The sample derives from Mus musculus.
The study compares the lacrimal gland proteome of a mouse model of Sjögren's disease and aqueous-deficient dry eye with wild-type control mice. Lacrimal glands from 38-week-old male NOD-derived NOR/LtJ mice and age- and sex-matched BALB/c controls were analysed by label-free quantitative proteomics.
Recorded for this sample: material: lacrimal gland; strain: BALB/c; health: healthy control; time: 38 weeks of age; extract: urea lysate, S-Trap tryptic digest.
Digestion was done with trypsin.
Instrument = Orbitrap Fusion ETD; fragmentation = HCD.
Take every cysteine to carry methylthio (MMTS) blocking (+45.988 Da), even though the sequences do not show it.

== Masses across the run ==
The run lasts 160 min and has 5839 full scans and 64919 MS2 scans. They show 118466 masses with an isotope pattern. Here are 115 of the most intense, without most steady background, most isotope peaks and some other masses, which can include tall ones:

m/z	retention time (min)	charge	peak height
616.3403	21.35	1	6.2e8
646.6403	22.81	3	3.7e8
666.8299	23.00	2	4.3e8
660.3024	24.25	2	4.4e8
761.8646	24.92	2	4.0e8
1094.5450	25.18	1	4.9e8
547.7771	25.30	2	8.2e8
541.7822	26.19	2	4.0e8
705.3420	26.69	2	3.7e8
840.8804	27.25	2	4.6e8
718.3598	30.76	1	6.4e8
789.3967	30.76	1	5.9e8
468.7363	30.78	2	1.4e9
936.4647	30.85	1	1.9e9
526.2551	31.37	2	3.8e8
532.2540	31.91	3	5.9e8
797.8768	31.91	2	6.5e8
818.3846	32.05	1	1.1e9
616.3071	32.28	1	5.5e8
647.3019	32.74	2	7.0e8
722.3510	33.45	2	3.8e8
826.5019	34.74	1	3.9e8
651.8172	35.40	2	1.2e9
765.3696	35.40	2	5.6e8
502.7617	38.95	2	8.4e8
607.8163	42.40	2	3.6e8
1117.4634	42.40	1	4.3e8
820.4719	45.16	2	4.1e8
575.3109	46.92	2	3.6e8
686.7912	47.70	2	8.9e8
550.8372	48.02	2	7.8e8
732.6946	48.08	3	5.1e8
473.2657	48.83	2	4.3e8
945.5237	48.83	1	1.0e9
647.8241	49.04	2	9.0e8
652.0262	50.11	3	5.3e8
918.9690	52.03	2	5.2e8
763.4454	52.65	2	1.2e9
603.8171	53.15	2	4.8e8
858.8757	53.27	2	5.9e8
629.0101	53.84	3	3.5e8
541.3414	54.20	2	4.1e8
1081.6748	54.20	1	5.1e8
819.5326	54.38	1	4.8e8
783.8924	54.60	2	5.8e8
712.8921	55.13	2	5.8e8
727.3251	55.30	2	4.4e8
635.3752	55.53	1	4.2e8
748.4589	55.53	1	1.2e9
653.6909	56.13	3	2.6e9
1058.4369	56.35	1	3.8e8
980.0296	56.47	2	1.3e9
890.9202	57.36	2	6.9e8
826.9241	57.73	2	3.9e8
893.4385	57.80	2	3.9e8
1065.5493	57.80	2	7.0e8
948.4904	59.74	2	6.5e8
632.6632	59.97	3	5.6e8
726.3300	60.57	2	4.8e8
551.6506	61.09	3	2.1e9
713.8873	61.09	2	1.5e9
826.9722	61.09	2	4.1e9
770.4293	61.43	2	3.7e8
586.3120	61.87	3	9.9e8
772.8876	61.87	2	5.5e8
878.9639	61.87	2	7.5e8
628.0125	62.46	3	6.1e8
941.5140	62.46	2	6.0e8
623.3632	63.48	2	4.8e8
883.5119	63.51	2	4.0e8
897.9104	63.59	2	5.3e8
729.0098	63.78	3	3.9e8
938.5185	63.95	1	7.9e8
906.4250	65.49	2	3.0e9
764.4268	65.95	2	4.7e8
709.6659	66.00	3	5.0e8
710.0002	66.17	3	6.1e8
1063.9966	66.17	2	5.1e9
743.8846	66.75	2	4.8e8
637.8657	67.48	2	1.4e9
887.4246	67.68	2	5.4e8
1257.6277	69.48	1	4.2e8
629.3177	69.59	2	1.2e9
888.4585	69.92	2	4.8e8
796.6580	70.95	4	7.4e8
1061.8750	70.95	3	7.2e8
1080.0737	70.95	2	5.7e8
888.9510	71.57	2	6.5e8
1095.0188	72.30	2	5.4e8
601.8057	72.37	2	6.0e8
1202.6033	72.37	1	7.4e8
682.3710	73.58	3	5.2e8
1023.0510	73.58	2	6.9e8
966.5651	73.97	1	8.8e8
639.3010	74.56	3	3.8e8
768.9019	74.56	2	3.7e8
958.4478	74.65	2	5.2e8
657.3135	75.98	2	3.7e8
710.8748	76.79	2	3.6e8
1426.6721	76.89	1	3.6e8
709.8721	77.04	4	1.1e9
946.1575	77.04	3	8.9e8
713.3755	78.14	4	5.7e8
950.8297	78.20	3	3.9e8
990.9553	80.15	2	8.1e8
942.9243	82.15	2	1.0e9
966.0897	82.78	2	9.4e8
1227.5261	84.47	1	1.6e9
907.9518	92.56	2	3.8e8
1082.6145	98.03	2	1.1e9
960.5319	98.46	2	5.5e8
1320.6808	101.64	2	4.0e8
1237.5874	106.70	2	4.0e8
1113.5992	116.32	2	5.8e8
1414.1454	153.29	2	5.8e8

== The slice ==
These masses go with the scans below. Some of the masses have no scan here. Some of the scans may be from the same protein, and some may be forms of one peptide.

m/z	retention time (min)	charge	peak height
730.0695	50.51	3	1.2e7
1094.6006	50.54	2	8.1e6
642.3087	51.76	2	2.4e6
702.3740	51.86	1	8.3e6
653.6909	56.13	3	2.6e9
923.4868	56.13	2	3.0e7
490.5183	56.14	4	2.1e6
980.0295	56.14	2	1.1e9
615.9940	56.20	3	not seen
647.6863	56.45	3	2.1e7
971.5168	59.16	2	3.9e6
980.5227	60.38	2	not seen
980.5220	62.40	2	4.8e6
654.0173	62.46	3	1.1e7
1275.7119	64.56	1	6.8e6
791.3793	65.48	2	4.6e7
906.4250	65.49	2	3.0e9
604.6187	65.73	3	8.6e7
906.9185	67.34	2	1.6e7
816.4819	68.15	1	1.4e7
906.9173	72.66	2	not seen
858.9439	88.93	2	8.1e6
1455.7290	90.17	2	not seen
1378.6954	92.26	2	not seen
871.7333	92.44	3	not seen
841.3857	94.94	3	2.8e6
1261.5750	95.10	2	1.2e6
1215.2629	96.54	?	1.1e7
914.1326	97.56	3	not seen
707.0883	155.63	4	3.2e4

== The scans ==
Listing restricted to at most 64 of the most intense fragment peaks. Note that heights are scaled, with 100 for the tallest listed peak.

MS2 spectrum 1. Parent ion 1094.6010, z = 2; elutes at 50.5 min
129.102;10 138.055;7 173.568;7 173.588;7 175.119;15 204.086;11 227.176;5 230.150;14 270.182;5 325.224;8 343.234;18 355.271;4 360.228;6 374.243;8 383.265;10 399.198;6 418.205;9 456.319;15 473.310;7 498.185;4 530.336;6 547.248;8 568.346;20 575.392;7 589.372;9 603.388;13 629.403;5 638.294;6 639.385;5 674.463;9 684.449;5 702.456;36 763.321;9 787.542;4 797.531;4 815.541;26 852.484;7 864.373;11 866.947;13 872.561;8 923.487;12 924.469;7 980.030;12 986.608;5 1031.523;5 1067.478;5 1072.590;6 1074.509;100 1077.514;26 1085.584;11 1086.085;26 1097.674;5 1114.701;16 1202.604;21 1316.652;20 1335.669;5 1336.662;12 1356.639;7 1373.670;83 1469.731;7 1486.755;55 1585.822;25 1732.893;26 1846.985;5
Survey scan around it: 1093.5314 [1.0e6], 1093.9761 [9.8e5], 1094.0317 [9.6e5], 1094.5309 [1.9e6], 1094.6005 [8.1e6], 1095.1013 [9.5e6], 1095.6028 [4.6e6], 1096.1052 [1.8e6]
Potential peptides:
1. TKLIFVLGNKPLTSEENER (confidence 0.99)
From: Predicted gene 5938 (Gm5938, A2AEN9)
Explained peaks: 175.119 (y1), 227.176 (int(LI)), 230.150 (b2), 270.182 (int(VLG)), 325.224 (b3-H2O), 343.234 (b3), 355.271 (int(KLI)), 360.228 (int(IFV)), 374.243 (int(LIF)), 418.205 (y3), 456.319 (b4), 473.310 (int(LIFV)), 547.248 (y4), 575.392 (a5), 603.388 (b5), 674.463 (a6), 684.449 (b6-H2O), 702.456 (b6), 763.321 (y6), 787.542 (a7), 797.531 (b7-H2O), 815.541 (b7), 864.373 (y7), 866.947 (y15^2), 872.561 (b8), 923.487 (y16^2), 980.030 (y17^2), 986.608 (b9), 1074.509 (y9), 1086.085 (precursor-NH3^2), 1097.674 (b10-NH3), 1114.701 (b10), 1202.604 (y10), 1316.652 (y11), 1356.639 (y12-NH3), 1373.670 (y12), 1469.731 (y13-NH3), 1486.755 (y13), 1585.822 (y14), 1732.893 (y15)

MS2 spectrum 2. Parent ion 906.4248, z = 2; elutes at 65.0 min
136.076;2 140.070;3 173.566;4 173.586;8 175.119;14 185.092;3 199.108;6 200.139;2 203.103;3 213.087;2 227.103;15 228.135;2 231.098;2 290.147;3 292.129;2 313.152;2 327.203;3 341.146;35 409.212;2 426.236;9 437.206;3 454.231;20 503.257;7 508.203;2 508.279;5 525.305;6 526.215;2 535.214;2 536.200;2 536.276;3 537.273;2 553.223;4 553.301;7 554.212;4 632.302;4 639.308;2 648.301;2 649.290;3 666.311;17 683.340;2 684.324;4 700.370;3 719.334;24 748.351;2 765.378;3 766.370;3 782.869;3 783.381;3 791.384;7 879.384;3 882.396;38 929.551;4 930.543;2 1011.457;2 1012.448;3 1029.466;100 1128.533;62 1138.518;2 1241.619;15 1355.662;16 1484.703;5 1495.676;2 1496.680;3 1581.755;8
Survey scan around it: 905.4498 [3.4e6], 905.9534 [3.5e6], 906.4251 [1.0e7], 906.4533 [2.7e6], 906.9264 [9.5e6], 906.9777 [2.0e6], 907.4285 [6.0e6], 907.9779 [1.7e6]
Potential peptides:
1. ETPENLVFYSENVDR (confidence 0.99)
From: Predicted gene 5938 (Gm5938, A2AEN9)
Explained peaks: 136.076 (imm(Y)), 175.119 (y1), 199.108 (int(TP)), 200.139 (int(NL-CO)), 203.103 (a2), 213.087 (b2-H2O), 227.103 (int(PE)), 228.135 (int(NL)), 231.098 (b2), 290.147 (y2), 327.203 (int(NLV)), 341.146 (int(PEN)), 454.231 (int(PENL)), 503.257 (y4), 553.223 (b5-H2O), 553.301 (int(PENLV)), 554.212 (b5-NH3), 632.302 (y5), 666.311 (b6-H2O), 684.324 (b6), 700.370 (int(PENLVF)), 719.334 (y6), 765.378 (b7-H2O), 766.370 (b7-NH3), 782.869 (y13-NH3^2), 791.384 (y13^2), 882.396 (y7), 1011.457 (y8-H2O), 1029.466 (y8), 1128.533 (y9), 1241.619 (y10), 1355.662 (y11), 1484.703 (y12), 1581.755 (y13)

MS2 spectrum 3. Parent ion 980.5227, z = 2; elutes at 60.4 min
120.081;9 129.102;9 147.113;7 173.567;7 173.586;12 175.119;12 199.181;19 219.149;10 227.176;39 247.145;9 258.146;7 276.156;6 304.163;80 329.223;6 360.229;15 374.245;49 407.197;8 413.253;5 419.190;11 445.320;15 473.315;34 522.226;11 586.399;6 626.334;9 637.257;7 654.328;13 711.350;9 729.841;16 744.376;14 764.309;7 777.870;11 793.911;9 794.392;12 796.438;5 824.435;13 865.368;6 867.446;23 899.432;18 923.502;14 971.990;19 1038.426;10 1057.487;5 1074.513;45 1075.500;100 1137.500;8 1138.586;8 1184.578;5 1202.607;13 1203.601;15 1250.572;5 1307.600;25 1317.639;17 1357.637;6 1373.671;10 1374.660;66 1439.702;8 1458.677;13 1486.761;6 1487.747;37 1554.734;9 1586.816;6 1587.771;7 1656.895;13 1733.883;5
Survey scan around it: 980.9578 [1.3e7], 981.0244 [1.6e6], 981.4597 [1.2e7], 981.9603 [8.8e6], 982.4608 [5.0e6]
Potential peptides:
1. LIFVLGNKPLTSEEN[Deamidated]ER (confidence 0.99)
From: Predicted gene 5938 (Gm5938, A2AEN9)
Explained peaks: 120.081 (imm(F)), 175.119 (y1), 199.181 (a2), 219.149 (int(FV-CO)), 227.176 (b2), 247.145 (int(FV)), 304.163 (y2), 360.229 (int(IFV)), 374.245 (b3), 413.253 (int(LGNK)), 419.190 (y3), 445.320 (a4), 473.315 (b4), 586.399 (b5), 744.376 (y13^2), 764.309 (y6), 793.911 (y14^2), 865.368 (y7), 867.446 (y15^2), 1057.487 (y9-H2O), 1075.500 (y9), 1203.601 (y10), 1317.639 (y11), 1357.637 (y12-NH3), 1374.660 (y12), 1487.747 (y13), 1586.816 (y14), 1656.895 (b15), 1733.883 (y15)

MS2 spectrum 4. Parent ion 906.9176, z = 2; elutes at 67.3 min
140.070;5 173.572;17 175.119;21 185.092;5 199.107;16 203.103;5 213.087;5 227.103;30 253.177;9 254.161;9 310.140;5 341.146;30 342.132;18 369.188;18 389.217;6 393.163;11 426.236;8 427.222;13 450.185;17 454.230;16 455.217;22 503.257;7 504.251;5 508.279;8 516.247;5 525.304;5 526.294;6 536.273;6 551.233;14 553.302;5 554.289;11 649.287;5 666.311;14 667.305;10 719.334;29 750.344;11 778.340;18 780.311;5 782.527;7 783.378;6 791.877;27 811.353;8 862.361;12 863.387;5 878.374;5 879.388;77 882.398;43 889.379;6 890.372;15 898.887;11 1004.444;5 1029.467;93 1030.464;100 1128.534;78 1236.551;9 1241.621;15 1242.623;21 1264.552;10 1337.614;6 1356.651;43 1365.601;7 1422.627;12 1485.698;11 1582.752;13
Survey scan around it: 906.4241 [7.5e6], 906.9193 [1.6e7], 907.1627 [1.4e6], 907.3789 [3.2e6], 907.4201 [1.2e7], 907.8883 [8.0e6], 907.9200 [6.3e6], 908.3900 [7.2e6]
Against scan 2, the neutral mass is about 0.99 Da heavier. The peaks in common include that scan's y1, y4, y6, y7, y8, y9 and y10. Shifted by that mass, divided by the ion's charge: that scan's y11 to 1356.651, y12 to 1485.698, y13 to 1582.752, y13^2 to 791.877.
Potential peptides:
1. ETPEN[Deamidated]LVFYSENVDR (confidence 0.99)
From: Predicted gene 5938 (Gm5938, A2AEN9)
Explained peaks: 175.119 (y1), 203.103 (a2), 213.087 (b2-H2O), 310.140 (b3-H2O), 342.132 (int(PEN[Deamidated])), 389.217 (y3), 455.217 (int(PEN[Deamidated]L)), 503.257 (y4), 667.305 (b6-H2O), 719.334 (y6), 791.877 (y13^2), 882.398 (y7), 1029.467 (y8), 1030.464 (y8 13C), 1128.534 (y9), 1241.621 (y10), 1242.623 (y10 13C), 1356.651 (y11), 1485.698 (y12), 1582.752 (y13)

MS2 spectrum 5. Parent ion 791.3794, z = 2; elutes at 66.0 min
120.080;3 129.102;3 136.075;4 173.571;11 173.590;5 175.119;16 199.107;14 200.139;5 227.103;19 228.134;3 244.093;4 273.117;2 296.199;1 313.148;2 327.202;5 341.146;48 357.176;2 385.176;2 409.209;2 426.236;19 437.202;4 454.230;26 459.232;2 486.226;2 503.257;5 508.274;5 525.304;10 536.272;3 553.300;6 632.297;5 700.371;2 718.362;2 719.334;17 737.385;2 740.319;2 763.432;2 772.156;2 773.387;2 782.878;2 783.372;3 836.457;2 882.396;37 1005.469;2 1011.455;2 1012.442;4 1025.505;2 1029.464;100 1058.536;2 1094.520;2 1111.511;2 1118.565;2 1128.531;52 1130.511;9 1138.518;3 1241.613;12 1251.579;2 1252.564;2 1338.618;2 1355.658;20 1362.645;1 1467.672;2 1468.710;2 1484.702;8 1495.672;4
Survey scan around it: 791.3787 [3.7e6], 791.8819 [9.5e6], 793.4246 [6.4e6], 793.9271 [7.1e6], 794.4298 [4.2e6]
Against scan 2, this peptide measures about 230.09 Da lighter. The two peak together, so the shorter may have broken off the longer in the ion source. The peaks in common include scan 2's y5, y6, y7, y8, y9, y10, y11 and y12. Moved by the same mass: that scan's b6 to 454.230 (b4 here).
Potential peptides:
1. PENLVFYSENVDR (confidence 0.99)
From: Predicted gene 5938 (Gm5938, A2AEN9)
Explained peaks: 120.080 (imm(F)), 136.075 (imm(Y)), 175.119 (y1), 199.107 (a2), 200.139 (int(NL-CO)), 227.103 (b2), 228.134 (int(NL)), 244.093 (int(EN)), 273.117 (y2-NH3), 313.148 (a3), 327.202 (int(NLV)), 341.146 (b3), 357.176 (int(ENL)), 426.236 (a4), 437.202 (b4-NH3), 454.230 (b4), 486.226 (y4-NH3), 503.257 (y4), 525.304 (a5), 536.272 (b5-NH3), 553.300 (b5), 632.297 (y5), 700.371 (b6), 719.334 (y6), 882.396 (y7), 1011.455 (y8-H2O), 1012.442 (y8-NH3), 1029.464 (y8), 1111.511 (y9-NH3), 1128.531 (y9), 1241.613 (y10), 1355.658 (y11), 1467.672 (y12-NH3), 1484.702 (y12)

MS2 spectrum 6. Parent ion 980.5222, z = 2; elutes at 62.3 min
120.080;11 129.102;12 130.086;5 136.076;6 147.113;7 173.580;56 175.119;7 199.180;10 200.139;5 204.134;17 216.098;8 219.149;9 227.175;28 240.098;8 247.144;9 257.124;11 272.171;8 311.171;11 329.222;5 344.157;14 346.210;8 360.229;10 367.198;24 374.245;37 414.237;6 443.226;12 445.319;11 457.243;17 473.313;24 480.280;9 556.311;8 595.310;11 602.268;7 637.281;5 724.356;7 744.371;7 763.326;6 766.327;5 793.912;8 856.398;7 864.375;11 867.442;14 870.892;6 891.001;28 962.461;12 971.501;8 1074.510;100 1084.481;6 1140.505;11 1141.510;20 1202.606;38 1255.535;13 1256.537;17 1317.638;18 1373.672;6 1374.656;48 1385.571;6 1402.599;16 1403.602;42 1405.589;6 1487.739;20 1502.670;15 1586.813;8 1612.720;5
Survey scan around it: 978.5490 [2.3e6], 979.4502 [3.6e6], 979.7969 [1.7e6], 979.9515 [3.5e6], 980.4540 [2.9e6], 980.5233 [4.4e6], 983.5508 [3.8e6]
The same precursor as scan 3, but 2 min later. A modification may sit on another residue here, which would move the fragments between the two sites. Shared peaks include that scan's y1, y11, y12, y13, y13^2, y14, y14^2 and y15^2.
Potential peptides:
1. LIFVLGN[Deamidated]KPLTSEENER (confidence 0.99)
From: Predicted gene 5938 (Gm5938, A2AEN9)
Explained peaks: 120.080 (imm(F)), 175.119 (y1), 199.180 (a2), 219.149 (int(FV-CO)), 227.175 (b2), 247.144 (int(FV)), 360.229 (int(IFV)), 374.245 (b3), 414.237 (int(LGN[Deamidated]K)), 445.319 (a4), 473.313 (b4), 744.371 (y13^2), 763.326 (y6), 793.912 (y14^2), 864.375 (y7), 867.442 (y15^2), 1074.510 (y9), 1202.606 (y10), 1317.638 (y11), 1374.656 (y12), 1487.739 (y13), 1586.813 (y14)

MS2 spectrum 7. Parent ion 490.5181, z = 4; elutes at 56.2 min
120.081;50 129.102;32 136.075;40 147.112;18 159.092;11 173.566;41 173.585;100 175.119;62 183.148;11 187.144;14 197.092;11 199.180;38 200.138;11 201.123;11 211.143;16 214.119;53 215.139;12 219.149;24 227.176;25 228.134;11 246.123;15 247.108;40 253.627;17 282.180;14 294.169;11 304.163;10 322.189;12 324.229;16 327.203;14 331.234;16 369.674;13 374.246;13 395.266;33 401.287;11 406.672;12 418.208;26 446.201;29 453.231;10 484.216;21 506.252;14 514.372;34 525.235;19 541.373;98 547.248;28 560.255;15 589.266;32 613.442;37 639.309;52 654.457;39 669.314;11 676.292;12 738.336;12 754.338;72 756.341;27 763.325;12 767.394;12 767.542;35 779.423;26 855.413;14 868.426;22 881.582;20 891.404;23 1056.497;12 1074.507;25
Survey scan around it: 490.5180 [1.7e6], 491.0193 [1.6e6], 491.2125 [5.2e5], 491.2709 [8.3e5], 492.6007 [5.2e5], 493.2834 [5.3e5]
Compared with scan 6, the neutral mass is about 0.99 Da lighter. The peaks in common include scan 6's b2, b3, y1, y6 and y9.
Potential peptides:
1. LIFVLGNKPLTSEENER (confidence 0.99)
From: Predicted gene 5938 (Gm5938, A2AEN9)
Explained peaks: 120.081 (imm(F)), 175.119 (y1), 199.180 (a2), 227.176 (b2), 304.163 (y2), 374.246 (b3), 418.208 (y3), 547.248 (y4), 676.292 (y5), 763.325 (y6), 1056.497 (y9-H2O), 1074.507 (y9)

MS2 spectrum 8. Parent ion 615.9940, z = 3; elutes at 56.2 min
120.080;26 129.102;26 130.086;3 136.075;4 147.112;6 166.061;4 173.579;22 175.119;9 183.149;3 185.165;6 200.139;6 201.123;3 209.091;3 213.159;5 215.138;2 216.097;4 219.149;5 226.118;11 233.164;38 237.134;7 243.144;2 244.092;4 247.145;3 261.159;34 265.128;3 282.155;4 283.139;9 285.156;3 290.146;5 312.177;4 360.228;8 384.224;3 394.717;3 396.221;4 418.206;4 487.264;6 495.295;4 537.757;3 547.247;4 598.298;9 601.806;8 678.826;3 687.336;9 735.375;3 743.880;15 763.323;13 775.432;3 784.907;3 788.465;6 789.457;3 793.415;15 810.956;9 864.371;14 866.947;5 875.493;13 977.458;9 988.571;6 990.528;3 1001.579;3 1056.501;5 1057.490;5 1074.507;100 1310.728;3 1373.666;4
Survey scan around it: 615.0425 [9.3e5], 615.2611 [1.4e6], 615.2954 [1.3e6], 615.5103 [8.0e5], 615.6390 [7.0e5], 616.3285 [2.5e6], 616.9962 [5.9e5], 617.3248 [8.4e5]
Against scan 7, the neutral mass is about 113.08 Da lighter. The peaks in common include scan 7's y1, y3, y4, y6 and y9. Moved by the same mass: that scan's b3 to 261.159 (b2 here).
Potential peptides:
1. IFVLGNKPLTSEENER (confidence 0.99)
From: Predicted gene 5938 (Gm5938, A2AEN9)
Explained peaks: 120.080 (imm(F)), 175.119 (y1), 185.165 (int(VL-CO)), 213.159 (int(VL)), 215.138 (int(LT)), 216.097 (int(EN-CO)), 219.149 (int(FV-CO)), 233.164 (a2), 243.144 (int(NK)), 244.092 (int(EN)), 247.145 (int(FV)), 261.159 (b2), 285.156 (int(LGN)), 360.228 (b3), 384.224 (int(VLGN)), 418.206 (y3), 537.757 (y9^2), 547.247 (y4), 601.806 (y10^2), 678.826 (y12-NH3^2), 687.336 (y12^2), 743.880 (y13^2), 763.323 (y6), 784.907 (y14-NH3^2), 793.415 (y14^2), 864.371 (y7), 866.947 (y15^2), 977.458 (y8), 1056.501 (y9-H2O), 1057.490 (y9-NH3), 1074.507 (y9), 1373.666 (y12)

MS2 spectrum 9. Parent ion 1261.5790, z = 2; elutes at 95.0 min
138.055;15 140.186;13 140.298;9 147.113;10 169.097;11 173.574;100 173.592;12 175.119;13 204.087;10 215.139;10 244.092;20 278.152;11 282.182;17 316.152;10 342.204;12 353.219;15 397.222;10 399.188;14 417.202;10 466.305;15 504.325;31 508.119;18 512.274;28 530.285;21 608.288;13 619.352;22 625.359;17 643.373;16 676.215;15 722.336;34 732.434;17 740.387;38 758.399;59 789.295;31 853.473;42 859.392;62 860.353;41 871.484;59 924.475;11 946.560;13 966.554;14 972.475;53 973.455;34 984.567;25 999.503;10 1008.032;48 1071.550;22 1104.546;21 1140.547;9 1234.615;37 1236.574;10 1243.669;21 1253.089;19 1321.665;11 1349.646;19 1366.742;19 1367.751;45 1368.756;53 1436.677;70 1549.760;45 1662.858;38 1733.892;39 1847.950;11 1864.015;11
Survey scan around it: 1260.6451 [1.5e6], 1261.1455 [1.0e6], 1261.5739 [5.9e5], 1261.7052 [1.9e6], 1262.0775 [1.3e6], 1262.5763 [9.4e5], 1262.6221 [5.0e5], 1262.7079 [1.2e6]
Potential peptides:
1. NECDPALALLSDYVLHNSNTMR (confidence 0.99)
From: 26S proteasome non-ATPase regulatory subunit 2 (Psmd2, Q8VDM4)
Explained peaks: 175.119 (y1), 244.092 (b2), 282.182 (int(PAL)), 316.152 (int(LSD)), 353.219 (int(PALA)), 466.305 (int(PALAL)), 508.119 (b4), 608.288 (y5), 676.215 (b6), 722.336 (y6), 789.295 (b7), 859.392 (y7), 860.353 (b8), 972.475 (y8), 999.503 (y18-NH3^2), 1008.032 (y18^2), 1071.550 (y9), 1234.615 (y10), 1253.089 (precursor-NH3^2), 1349.646 (y11), 1436.677 (y12), 1549.760 (y13), 1662.858 (y14), 1733.892 (y15)

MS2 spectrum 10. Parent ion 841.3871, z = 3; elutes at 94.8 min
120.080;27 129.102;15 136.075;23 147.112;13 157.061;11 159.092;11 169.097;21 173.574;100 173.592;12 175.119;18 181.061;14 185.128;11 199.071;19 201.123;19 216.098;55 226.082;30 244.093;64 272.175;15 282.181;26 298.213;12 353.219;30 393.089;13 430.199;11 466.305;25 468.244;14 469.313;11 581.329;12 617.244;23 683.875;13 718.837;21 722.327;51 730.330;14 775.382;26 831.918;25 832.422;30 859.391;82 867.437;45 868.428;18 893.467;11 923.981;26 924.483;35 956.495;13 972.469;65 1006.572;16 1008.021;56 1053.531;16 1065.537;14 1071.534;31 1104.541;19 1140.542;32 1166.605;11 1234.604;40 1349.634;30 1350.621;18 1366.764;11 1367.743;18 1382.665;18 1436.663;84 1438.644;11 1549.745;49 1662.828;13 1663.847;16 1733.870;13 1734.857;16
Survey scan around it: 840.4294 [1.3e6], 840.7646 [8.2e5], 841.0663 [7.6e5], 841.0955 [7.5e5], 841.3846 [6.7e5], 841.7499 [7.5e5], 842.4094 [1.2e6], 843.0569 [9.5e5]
Same neutral mass as scan 9, in a different charge state and at about the same time. The peaks in common include scan 9's y9, y10, y11, y12, y13, y14, y15 and y18^2.
Potential peptides:
1. NECDPALALLSDYVLHNSNTMR (confidence 0.99)
From: 26S proteasome non-ATPase regulatory subunit 2 (Psmd2, Q8VDM4)
Explained peaks: 136.075 (imm(Y)), 169.097 (int(PA)), 175.119 (y1), 185.128 (int(AL)), 201.123 (int(LS)), 216.098 (a2), 226.082 (b2-H2O), 244.093 (b2), 282.181 (int(PAL)), 298.213 (int(LAL)), 353.219 (int(PALA)), 393.089 (b3), 430.199 (y7^2), 466.305 (int(PALAL)), 718.837 (y12^2), 722.327 (y6), 775.382 (y13^2), 831.918 (y14^2), 832.422 (y14^2 13C), 859.391 (y7), 867.437 (y15^2), 923.981 (y16^2), 924.483 (y16^2 13C), 972.469 (y8), 1008.021 (y18^2), 1053.531 (y9-H2O), 1065.537 (y19^2), 1071.534 (y9), 1234.604 (y10), 1349.634 (y11), 1436.663 (y12), 1549.745 (y13), 1662.828 (y14), 1733.870 (y15)

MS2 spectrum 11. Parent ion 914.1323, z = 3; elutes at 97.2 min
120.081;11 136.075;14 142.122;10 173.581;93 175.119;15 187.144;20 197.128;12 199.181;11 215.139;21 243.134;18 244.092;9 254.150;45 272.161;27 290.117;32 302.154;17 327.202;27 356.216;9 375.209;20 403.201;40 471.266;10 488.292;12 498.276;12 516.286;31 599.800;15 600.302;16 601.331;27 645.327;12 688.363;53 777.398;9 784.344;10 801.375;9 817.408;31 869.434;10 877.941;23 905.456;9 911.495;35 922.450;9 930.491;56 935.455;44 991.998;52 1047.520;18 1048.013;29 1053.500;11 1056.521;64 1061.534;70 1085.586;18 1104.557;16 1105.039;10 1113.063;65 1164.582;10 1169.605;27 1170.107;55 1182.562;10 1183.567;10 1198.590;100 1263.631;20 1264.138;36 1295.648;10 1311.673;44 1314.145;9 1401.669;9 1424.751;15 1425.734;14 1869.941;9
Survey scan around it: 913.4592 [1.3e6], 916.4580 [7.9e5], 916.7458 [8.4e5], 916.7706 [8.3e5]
Potential peptides:
1. ITGMLLEIDNSELLHMLESPESLR (confidence 0.99)
From: Polyadenylate-binding protein 1 (Pabpc1, P29341)
Explained peaks: 175.119 (y1), 187.144 (a2), 197.128 (b2-H2O), 215.139 (b2), 243.134 (int(LE)), 254.150 (b3-H2O), 272.161 (b3), 290.117 (int(TGM)), 302.154 (int(GML)), 356.216 (int(LLE)), 375.209 (a4), 403.201 (b4), 488.292 (a5), 498.276 (b5-H2O), 516.286 (b5), 599.800 (y10^2), 600.302 (y10^2 13C), 601.331 (y5), 688.363 (y6), 777.398 (y13^2), 817.408 (y7), 869.434 (y15-NH3^2), 877.941 (y15^2), 930.491 (y8), 935.455 (y16^2), 991.998 (y17^2), 1047.520 (y18-H2O^2), 1048.013 (y18-NH3^2), 1056.521 (y18^2), 1061.534 (y9), 1104.557 (y19-NH3^2), 1113.063 (y19^2), 1169.605 (y20^2), 1170.107 (y20^2 13C), 1198.590 (y10), 1263.631 (y22^2), 1264.138 (y22^2 13C), 1311.673 (y11), 1314.145 (y23^2), 1424.751 (y12)

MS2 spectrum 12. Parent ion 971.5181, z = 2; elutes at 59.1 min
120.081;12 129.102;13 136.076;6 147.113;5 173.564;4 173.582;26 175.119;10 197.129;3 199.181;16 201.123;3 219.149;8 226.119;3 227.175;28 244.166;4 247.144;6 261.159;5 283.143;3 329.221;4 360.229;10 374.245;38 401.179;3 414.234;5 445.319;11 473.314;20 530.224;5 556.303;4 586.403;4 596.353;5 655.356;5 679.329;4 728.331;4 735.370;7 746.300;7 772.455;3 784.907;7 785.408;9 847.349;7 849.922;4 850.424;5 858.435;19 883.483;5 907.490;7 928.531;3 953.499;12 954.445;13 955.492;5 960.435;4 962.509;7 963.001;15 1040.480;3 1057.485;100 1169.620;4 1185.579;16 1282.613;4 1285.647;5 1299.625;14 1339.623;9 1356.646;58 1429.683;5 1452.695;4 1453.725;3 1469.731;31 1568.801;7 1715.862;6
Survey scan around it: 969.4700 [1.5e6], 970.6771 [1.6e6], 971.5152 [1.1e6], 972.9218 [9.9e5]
Against scan 7, the neutral mass is about 17.02 Da lighter. Recurring here: that scan's b2, b3 and y1. Shifted by that mass: scan 7's y3 to 401.179, y4 to 530.224, y6 to 746.300, y9 to 1057.485.
Potential peptides:
1. LIFVLGNKPLTSEEN[Ammonia-loss]ER (confidence 0.70)
From: Predicted gene 5938 (Gm5938, A2AEN9), if the peptide is right
Explained peaks: 120.081 (imm(F)), 175.119 (y1), 199.181 (a2), 219.149 (int(FV-CO)), 227.175 (b2), 247.144 (int(FV)), 261.159 (int(IF)), 360.229 (int(IFV)), 374.245 (b3), 401.179 (y3), 445.319 (a4), 473.314 (b4), 530.224 (y4), 586.403 (b5), 735.370 (y13^2), 746.300 (y6), 784.907 (y14^2), 785.408 (y14^2 13C), 847.349 (y7), 849.922 (y15-NH3^2), 850.424 (y15-NH3^2 13C), 858.435 (y15^2), 960.435 (y8), 962.509 (precursor-H2O^2), 963.001 (precursor-NH3^2), 1057.485 (y9), 1185.579 (y10), 1282.613 (y11-NH3), 1299.625 (y11), 1339.623 (y12-NH3), 1356.646 (y12), 1452.695 (y13-NH3), 1469.731 (y13), 1568.801 (y14), 1715.862 (y15)

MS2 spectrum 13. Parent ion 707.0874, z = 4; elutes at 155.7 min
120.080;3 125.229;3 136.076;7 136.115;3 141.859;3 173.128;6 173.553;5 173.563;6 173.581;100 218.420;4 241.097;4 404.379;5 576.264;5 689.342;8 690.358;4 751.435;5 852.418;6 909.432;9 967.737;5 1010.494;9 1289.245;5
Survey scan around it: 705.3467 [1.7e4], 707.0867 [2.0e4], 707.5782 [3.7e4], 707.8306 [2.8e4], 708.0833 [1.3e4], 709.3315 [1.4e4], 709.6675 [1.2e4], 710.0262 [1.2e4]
Potential peptides:
1. VTFYVLENGQCSLTTITGYLQEDGK (confidence 0.60)
From: Predicted gene 5938 (Gm5938, A2AEN9), if the peptide is right
Explained peaks: 120.080 (imm(F)), 136.076 (imm(Y)), 173.128 (a2), 576.264 (y5), 689.342 (y6), 852.418 (y7), 909.432 (y8), 1010.494 (y9)

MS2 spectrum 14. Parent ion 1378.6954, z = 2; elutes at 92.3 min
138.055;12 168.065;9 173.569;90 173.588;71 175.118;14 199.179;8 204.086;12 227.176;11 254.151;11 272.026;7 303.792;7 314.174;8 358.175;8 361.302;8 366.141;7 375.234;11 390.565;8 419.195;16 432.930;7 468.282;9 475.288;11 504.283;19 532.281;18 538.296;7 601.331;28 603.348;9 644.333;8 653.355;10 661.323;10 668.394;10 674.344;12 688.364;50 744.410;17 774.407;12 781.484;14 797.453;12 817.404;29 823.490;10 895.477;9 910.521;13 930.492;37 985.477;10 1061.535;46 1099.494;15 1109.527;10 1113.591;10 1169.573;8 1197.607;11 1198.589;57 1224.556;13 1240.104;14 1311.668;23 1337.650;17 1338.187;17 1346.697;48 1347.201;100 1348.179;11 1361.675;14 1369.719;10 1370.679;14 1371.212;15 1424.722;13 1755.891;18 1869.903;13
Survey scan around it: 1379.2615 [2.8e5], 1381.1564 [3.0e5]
Relative to scan 11, this peptide measures about 16.00 Da heavier. The peaks in common include scan 11's y1, y5, y6, y7, y8, y9, y10 and y11. Shifted by that mass: that scan's b4 to 419.195, b5 to 532.281.
Potential peptides:
1. ITGM[Oxidation]LLEIDNSELLHMLESPESLR (confidence 0.98)
From: Polyadenylate-binding protein 1 (Pabpc1, P29341)
Explained peaks: 175.118 (y1), 254.151 (b3-H2O), 375.234 (y3), 419.195 (b4), 468.282 (b5-CH4SO), 504.283 (y4), 532.281 (b5), 601.331 (y5), 688.364 (y6), 774.407 (b7), 817.404 (y7), 823.490 (b8-CH4SO), 930.492 (y8), 1061.535 (y9), 1198.589 (y10), 1311.668 (y11), 1346.697 (precursor-CH4SO^2), 1347.201 (precursor-CH4SO^2 13C), 1869.903 (y16)

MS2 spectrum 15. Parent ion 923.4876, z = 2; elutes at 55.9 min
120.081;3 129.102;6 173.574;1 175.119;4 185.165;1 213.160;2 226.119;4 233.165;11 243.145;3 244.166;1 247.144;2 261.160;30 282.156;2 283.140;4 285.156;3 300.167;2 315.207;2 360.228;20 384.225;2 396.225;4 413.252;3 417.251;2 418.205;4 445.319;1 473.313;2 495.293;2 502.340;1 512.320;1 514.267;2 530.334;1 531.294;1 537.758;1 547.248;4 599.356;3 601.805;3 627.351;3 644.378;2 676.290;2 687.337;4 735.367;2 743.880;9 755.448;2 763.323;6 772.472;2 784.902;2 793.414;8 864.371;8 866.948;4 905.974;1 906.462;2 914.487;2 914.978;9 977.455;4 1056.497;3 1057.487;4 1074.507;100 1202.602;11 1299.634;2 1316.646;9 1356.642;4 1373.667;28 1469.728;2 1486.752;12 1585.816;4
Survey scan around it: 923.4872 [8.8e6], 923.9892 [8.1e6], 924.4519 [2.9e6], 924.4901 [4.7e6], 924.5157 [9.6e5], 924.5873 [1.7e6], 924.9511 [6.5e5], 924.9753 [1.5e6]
Same neutral mass as scan 8, at another charge and at about the same time. Shared peaks include scan 8's y9, y9^2, y10^2, y12, y12^2, y13^2, y14^2 and y15^2.
Potential peptides:
1. IFVLGNKPLTSEENER (confidence 0.99)
From: Predicted gene 5938 (Gm5938, A2AEN9)
Explained peaks: 120.081 (imm(F)), 175.119 (y1), 185.165 (int(VL-CO)), 213.160 (int(VL)), 233.165 (a2), 243.145 (int(NK)), 247.144 (int(FV)), 261.160 (b2), 285.156 (int(LGN)), 300.167 (int(GNK)), 360.228 (b3), 384.225 (int(VLGN)), 413.252 (int(LGNK)), 417.251 (int(FVLG)), 418.205 (y3), 445.319 (a4), 473.313 (b4), 502.340 (a5), 512.320 (b5-H2O), 530.334 (b5), 537.758 (y9^2), 547.248 (y4), 601.805 (y10^2), 627.351 (b6-NH3), 644.378 (b6), 676.290 (y5), 687.337 (y12^2), 735.367 (y13-NH3^2), 743.880 (y13^2), 755.448 (b7-NH3), 763.323 (y6), 772.472 (b7), 784.902 (y14-NH3^2), 793.414 (y14^2), 864.371 (y7), 866.948 (y15^2), 914.487 (precursor-H2O^2), 914.978 (precursor-NH3^2), 977.455 (y8), 1056.497 (y9-H2O), 1057.487 (y9-NH3), 1074.507 (y9), 1202.602 (y10), 1316.646 (y11), 1356.642 (y12-NH3), 1373.667 (y12), 1469.728 (y13-NH3), 1486.752 (y13), 1585.816 (y14)

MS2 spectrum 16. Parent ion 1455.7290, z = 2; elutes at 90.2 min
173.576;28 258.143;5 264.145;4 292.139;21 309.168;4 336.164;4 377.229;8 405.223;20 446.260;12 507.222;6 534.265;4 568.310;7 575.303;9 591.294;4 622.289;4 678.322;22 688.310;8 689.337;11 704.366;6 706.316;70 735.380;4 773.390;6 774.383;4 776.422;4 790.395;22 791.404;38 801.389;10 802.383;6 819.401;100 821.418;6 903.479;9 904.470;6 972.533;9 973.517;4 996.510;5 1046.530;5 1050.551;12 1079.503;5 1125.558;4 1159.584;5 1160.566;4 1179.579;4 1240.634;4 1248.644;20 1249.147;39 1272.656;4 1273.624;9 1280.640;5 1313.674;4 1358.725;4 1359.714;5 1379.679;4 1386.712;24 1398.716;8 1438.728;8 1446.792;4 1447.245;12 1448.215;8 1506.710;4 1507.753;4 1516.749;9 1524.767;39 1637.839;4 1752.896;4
Potential peptides:
1. DGIEPGHIPGSVNIPFTEFLTNEGLEK (confidence 0.99)
From: 3-mercaptopyruvate sulfurtransferase (Mpst, Q99J99)
Explained peaks: 258.143 (a3), 292.139 (int(PGH)), 405.223 (int(PGHI)), 446.260 (y4), 568.310 (int(PGSVNI)), 575.303 (y5), 622.289 (int(PFTEF)), 678.322 (a7), 688.310 (b7-H2O), 689.337 (y6), 706.316 (b7), 790.395 (y7), 791.404 (a8), 801.389 (b8-H2O), 819.401 (b8), 903.479 (y8), 1046.530 (y19^2), 1050.551 (y9), 1159.584 (b12), 1179.579 (y10), 1248.644 (y23^2), 1249.147 (y23^2 13C), 1273.624 (b13), 1280.640 (y11), 1386.712 (b14), 1447.245 (precursor-NH3^2), 1507.753 (y13-NH3), 1524.767 (y13), 1637.839 (y14)

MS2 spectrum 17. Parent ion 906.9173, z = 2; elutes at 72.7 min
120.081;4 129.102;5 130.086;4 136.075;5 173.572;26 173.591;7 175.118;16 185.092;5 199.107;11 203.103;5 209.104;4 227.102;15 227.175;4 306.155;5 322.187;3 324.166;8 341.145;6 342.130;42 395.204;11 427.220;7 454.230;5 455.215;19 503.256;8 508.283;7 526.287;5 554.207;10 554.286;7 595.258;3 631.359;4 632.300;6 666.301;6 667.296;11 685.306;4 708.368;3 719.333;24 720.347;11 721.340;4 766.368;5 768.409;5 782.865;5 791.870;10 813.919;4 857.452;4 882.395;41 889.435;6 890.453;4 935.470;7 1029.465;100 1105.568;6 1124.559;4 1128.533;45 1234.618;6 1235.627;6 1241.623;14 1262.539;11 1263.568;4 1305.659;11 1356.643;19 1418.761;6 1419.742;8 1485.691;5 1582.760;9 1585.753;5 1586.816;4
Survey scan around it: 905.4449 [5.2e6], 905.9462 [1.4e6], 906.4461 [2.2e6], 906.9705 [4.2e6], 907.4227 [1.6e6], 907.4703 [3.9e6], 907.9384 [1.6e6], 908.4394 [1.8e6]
Same precursor as scan 4, but 5 min later. Recurring here: scan 4's y6, y7, y8, y9, y10, y11, y12 and y13^2.
Potential peptides:
1. ETPEN[Deamidated]LVFYSENVDR (confidence 0.99)
From: Predicted gene 5938 (Gm5938, A2AEN9)
Explained peaks: 120.081 (imm(F)), 136.075 (imm(Y)), 175.118 (y1), 199.107 (int(TP)), 203.103 (a2), 227.102 (int(PE)), 342.130 (int(PEN[Deamidated])), 455.215 (int(PEN[Deamidated]L)), 503.256 (y4), 554.207 (b5-H2O), 554.286 (int(PEN[Deamidated]LV)), 632.300 (y5), 667.296 (b6-H2O), 685.306 (b6), 719.333 (y6), 766.368 (b7-H2O), 782.865 (y13-H2O^2), 791.870 (y13^2), 882.395 (y7), 1029.465 (y8), 1128.533 (y9), 1241.623 (y10), 1356.643 (y11), 1485.691 (y12)

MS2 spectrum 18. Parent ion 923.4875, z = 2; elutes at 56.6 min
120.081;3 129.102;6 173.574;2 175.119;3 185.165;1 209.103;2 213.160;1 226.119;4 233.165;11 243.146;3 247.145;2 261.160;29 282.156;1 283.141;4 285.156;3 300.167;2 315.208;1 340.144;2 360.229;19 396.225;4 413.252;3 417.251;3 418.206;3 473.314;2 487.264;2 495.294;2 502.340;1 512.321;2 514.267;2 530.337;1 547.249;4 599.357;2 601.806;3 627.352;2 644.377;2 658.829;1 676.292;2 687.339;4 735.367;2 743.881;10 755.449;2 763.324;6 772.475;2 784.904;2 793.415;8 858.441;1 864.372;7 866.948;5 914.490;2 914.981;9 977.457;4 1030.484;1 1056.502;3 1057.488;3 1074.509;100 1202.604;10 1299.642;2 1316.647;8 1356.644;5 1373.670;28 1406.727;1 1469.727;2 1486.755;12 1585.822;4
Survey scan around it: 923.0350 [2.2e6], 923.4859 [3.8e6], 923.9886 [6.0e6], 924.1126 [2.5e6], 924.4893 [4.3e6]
The same precursor as scan 15. Recurring here: that scan's y11, y12, y12^2, y13, y13^2, y14, y14^2 and y15^2.
Potential peptides:
1. IFVLGNKPLTSEENER (confidence 0.99)
From: Predicted gene 5938 (Gm5938, A2AEN9)
Explained peaks: 120.081 (imm(F)), 175.119 (y1), 185.165 (int(VL-CO)), 213.160 (int(VL)), 233.165 (a2), 243.146 (int(NK)), 247.145 (int(FV)), 261.160 (b2), 285.156 (int(LGN)), 300.167 (int(GNK)), 360.229 (b3), 413.252 (int(LGNK)), 417.251 (int(FVLG)), 418.206 (y3), 473.314 (b4), 502.340 (a5), 512.321 (b5-H2O), 530.337 (b5), 547.249 (y4), 601.806 (y10^2), 627.352 (b6-NH3), 644.377 (b6), 658.829 (y11^2), 676.292 (y5), 687.339 (y12^2), 735.367 (y13-NH3^2), 743.881 (y13^2), 755.449 (b7-NH3), 763.324 (y6), 772.475 (b7), 784.904 (y14-NH3^2), 793.415 (y14^2), 858.441 (y15-NH3^2), 864.372 (y7), 866.948 (y15^2), 914.490 (precursor-H2O^2), 914.981 (precursor-NH3^2), 977.457 (y8), 1056.502 (y9-H2O), 1057.488 (y9-NH3), 1074.509 (y9), 1202.604 (y10), 1316.647 (y11), 1356.644 (y12-NH3), 1373.670 (y12), 1469.727 (y13-NH3), 1486.755 (y13), 1585.822 (y14)

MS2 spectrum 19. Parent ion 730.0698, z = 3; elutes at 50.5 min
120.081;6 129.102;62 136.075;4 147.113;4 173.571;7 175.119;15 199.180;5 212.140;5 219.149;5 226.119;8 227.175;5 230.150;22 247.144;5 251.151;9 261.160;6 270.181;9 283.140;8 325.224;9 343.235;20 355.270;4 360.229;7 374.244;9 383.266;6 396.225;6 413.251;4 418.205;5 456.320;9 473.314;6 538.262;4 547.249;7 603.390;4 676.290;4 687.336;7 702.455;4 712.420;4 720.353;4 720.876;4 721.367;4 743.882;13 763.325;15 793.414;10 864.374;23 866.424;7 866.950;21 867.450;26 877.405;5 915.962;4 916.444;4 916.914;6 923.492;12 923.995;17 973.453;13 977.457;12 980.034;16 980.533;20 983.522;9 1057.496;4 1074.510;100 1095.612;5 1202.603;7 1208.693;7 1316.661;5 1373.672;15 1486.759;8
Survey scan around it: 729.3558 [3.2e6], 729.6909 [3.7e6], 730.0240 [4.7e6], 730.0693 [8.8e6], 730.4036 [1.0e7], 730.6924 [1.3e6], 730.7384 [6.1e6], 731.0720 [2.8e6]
Same neutral mass as scan 1, in a different charge state and at about the same time. Shared peaks include scan 1's y9, y10, y11, y12, y13, y15^2, y16^2 and y17^2.
Potential peptides:
1. TKLIFVLGNKPLTSEENER (confidence 0.99)
From: Predicted gene 5938 (Gm5938, A2AEN9)
Explained peaks: 120.081 (imm(F)), 175.119 (y1), 199.180 (int(LI-CO)), 212.140 (b2-H2O), 219.149 (int(FV-CO)), 227.175 (int(LI)), 230.150 (b2), 247.144 (int(FV)), 261.160 (int(IF)), 270.181 (int(VLG)), 325.224 (b3-H2O), 343.235 (b3), 355.270 (int(KLI)), 360.229 (int(IFV)), 374.244 (int(LIF)), 413.251 (int(LGNK)), 418.205 (y3), 456.320 (b4), 473.314 (int(LIFV)), 547.249 (y4), 603.390 (b5), 676.290 (y5), 687.336 (y12^2), 702.455 (b6), 743.882 (y13^2), 763.325 (y6), 793.414 (y14^2), 864.374 (y7), 866.950 (y15^2), 867.450 (y15^2 13C), 923.492 (y16^2), 923.995 (y16^2 13C), 977.457 (y8), 980.034 (y17^2), 980.533 (y17^2 13C), 1074.510 (y9), 1202.603 (y10), 1316.661 (y11), 1373.672 (y12), 1486.759 (y13)

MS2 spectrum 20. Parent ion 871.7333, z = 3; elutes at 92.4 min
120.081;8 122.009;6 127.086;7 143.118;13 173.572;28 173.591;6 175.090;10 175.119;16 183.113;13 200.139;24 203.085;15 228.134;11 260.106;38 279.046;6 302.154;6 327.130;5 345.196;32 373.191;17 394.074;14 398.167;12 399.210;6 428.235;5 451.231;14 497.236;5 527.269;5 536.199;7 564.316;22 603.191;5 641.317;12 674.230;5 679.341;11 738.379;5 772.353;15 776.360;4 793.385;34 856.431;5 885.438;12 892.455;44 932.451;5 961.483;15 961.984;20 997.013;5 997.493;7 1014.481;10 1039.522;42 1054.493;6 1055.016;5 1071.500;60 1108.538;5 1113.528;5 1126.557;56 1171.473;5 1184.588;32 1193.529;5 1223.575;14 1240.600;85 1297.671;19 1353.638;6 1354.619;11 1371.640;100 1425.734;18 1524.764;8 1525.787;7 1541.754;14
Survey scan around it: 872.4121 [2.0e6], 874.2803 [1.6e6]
Potential peptides:
1. QVCEDAPDNAVQLLGELMNQSHR (confidence 0.99)
From: N-acetylgalactosamine kinase (Galk2, Q68FH4)
Explained peaks: 175.119 (y1), 200.139 (a2), 228.134 (b2), 327.130 (int(PDN)), 394.074 (int(CED)), 398.167 (int(APDN)), 399.210 (y3), 497.236 (int(PDNAV)), 527.269 (y4), 603.191 (b5-H2O), 641.317 (y5), 674.230 (b6-H2O), 772.353 (y6), 885.438 (y7), 961.483 (y17^2), 961.984 (y17^2 13C), 1014.481 (y8), 1071.500 (y9), 1184.588 (y10), 1193.529 (y21^2), 1297.671 (y11), 1425.734 (y12)

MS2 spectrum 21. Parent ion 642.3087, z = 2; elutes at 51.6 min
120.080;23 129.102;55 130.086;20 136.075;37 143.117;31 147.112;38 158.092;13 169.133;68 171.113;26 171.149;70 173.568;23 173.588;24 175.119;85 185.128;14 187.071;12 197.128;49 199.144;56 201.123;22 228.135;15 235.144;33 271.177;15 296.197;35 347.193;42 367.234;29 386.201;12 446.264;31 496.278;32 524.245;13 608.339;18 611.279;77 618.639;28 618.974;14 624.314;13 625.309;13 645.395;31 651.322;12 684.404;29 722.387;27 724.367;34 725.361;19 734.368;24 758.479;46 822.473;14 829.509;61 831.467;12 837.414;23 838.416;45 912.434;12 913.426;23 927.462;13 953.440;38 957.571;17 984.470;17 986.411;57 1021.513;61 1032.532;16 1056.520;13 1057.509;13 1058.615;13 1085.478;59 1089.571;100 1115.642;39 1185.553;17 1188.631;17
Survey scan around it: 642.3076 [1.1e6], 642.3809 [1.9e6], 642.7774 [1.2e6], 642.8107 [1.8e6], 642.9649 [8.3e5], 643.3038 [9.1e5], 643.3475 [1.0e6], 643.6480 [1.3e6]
Potential peptides:
1. VVVCDNGTGFVK (confidence 0.99)
From: Actin-related protein 2 (Actr2, P61161)
Explained peaks: 120.080 (imm(F)), 129.102 (y1-H2O), 130.086 (y1-NH3), 147.112 (y1), 171.149 (a2), 199.144 (b2), 608.339 (y6), 722.387 (y7), 837.414 (y8), 986.411 (y9), 1085.478 (y10)

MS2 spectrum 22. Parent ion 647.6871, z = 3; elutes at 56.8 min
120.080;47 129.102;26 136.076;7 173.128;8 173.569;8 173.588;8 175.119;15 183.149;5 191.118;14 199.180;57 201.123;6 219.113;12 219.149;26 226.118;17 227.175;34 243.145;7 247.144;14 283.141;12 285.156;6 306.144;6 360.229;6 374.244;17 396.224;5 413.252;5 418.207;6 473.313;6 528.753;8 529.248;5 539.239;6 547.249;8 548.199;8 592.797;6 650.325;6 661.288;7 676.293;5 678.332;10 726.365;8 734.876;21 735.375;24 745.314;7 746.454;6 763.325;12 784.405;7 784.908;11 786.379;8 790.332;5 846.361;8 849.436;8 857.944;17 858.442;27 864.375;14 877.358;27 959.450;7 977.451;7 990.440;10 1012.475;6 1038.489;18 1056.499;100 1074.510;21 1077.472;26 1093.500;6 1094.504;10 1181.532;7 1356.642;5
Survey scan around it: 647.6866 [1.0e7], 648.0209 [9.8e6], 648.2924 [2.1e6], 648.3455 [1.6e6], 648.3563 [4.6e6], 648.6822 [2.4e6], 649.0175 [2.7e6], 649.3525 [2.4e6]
Potential peptides: unidentified

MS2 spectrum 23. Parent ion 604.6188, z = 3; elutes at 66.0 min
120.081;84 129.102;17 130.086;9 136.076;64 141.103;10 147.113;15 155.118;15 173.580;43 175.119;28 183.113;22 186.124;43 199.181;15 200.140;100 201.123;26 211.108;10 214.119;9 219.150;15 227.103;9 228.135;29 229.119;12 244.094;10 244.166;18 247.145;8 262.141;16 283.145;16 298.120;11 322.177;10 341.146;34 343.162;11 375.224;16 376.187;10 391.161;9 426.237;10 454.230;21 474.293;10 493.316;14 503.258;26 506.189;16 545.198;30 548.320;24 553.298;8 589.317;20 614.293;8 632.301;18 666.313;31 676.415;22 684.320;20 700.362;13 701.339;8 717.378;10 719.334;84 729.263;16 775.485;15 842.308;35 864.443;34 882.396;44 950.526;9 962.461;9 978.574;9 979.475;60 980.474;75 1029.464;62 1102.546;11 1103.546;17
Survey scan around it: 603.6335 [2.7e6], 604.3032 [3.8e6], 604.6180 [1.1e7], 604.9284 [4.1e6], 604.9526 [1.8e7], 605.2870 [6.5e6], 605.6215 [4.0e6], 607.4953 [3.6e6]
Same neutral mass as scan 2, in a different charge state. The peaks in common include that scan's b6, y1, y4, y5, y6, y7 and y8.
Potential peptides:
1. ETPENLVFYSENVDR (confidence 0.99)
From: Predicted gene 5938 (Gm5938, A2AEN9)
Explained peaks: 120.081 (imm(F)), 136.076 (imm(Y)), 175.119 (y1), 341.146 (int(PEN)), 454.230 (int(PENL)), 503.258 (y4), 553.298 (int(PENLV)), 614.293 (y5-H2O), 632.301 (y5), 666.313 (b6-H2O), 684.320 (b6), 719.334 (y6), 882.396 (y7), 1029.464 (y8)
Apparently also in the isolation window: NLDFQDVLDK (2+, m/z 603.80): 147.113 (y1), 228.135 (b2), 262.141 (y2), 343.162 (b3), 375.224 (y3), 474.293 (y4), 589.317 (y5), 717.378 (y6), 864.443 (y7), 979.475 (y8)

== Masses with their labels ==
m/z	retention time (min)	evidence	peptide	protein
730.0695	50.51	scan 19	TKLIFVLGNKPLTSEENER	Predicted gene 5938 (A2AEN9)
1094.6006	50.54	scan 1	TKLIFVLGNKPLTSEENER	Predicted gene 5938 (A2AEN9)
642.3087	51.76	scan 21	VVVCDNGTGFVK	Actr2
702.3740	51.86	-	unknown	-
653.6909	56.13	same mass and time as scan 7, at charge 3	LIFVLGNKPLTSEENER	Predicted gene 5938 (A2AEN9)
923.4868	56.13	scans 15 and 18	IFVLGNKPLTSEENER	Predicted gene 5938 (A2AEN9)
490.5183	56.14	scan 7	LIFVLGNKPLTSEENER	Predicted gene 5938 (A2AEN9)
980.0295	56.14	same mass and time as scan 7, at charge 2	LIFVLGNKPLTSEENER	Predicted gene 5938 (A2AEN9)
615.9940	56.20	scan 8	IFVLGNKPLTSEENER	Predicted gene 5938 (A2AEN9)
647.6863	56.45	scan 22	unknown	-
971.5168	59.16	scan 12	LIFVLGNKPLTSEEN[Ammonia-loss]ER (uncertain)	Predicted gene 5938 (A2AEN9), if the peptide is right
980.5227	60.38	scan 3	LIFVLGNKPLTSEEN[Deamidated]ER	Predicted gene 5938 (A2AEN9)
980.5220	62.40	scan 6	LIFVLGN[Deamidated]KPLTSEENER	Predicted gene 5938 (A2AEN9)
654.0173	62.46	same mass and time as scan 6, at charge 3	LIFVLGN[Deamidated]KPLTSEENER	Predicted gene 5938 (A2AEN9)
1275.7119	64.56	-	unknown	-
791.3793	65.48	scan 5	PENLVFYSENVDR	Predicted gene 5938 (A2AEN9)
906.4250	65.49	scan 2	ETPENLVFYSENVDR	Predicted gene 5938 (A2AEN9)
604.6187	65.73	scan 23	ETPENLVFYSENVDR	Predicted gene 5938 (A2AEN9)
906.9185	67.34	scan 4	ETPEN[Deamidated]LVFYSENVDR	Predicted gene 5938 (A2AEN9)
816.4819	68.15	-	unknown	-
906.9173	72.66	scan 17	ETPEN[Deamidated]LVFYSENVDR	Predicted gene 5938 (A2AEN9)
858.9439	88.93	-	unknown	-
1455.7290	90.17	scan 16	DGIEPGHIPGSVNIPFTEFLTNEGLEK	Mpst
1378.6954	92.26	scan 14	ITGM[Oxidation]LLEIDNSELLHMLESPESLR	Pabpc1
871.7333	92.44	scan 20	QVCEDAPDNAVQLLGELMNQSHR	Galk2
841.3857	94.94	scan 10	NECDPALALLSDYVLHNSNTMR	Psmd2
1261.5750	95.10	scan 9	NECDPALALLSDYVLHNSNTMR	Psmd2
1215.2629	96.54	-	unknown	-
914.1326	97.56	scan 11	ITGMLLEIDNSELLHMLESPESLR	Pabpc1
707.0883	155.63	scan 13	VTFYVLENGQCSLTTITGYLQEDGK (uncertain)	Predicted gene 5938 (A2AEN9), if the peptide is right

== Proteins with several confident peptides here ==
- Scans 1, 2, 3, 4, 5, 6, 7, 8, 15, 17, 18, 19 and 23: 5 peptides of Predicted gene 5938 (Gm5938, A2AEN9). These scans cover residues 100-114 and 119-137 of its 163 residues. Scans 12 and 13 may belong here too.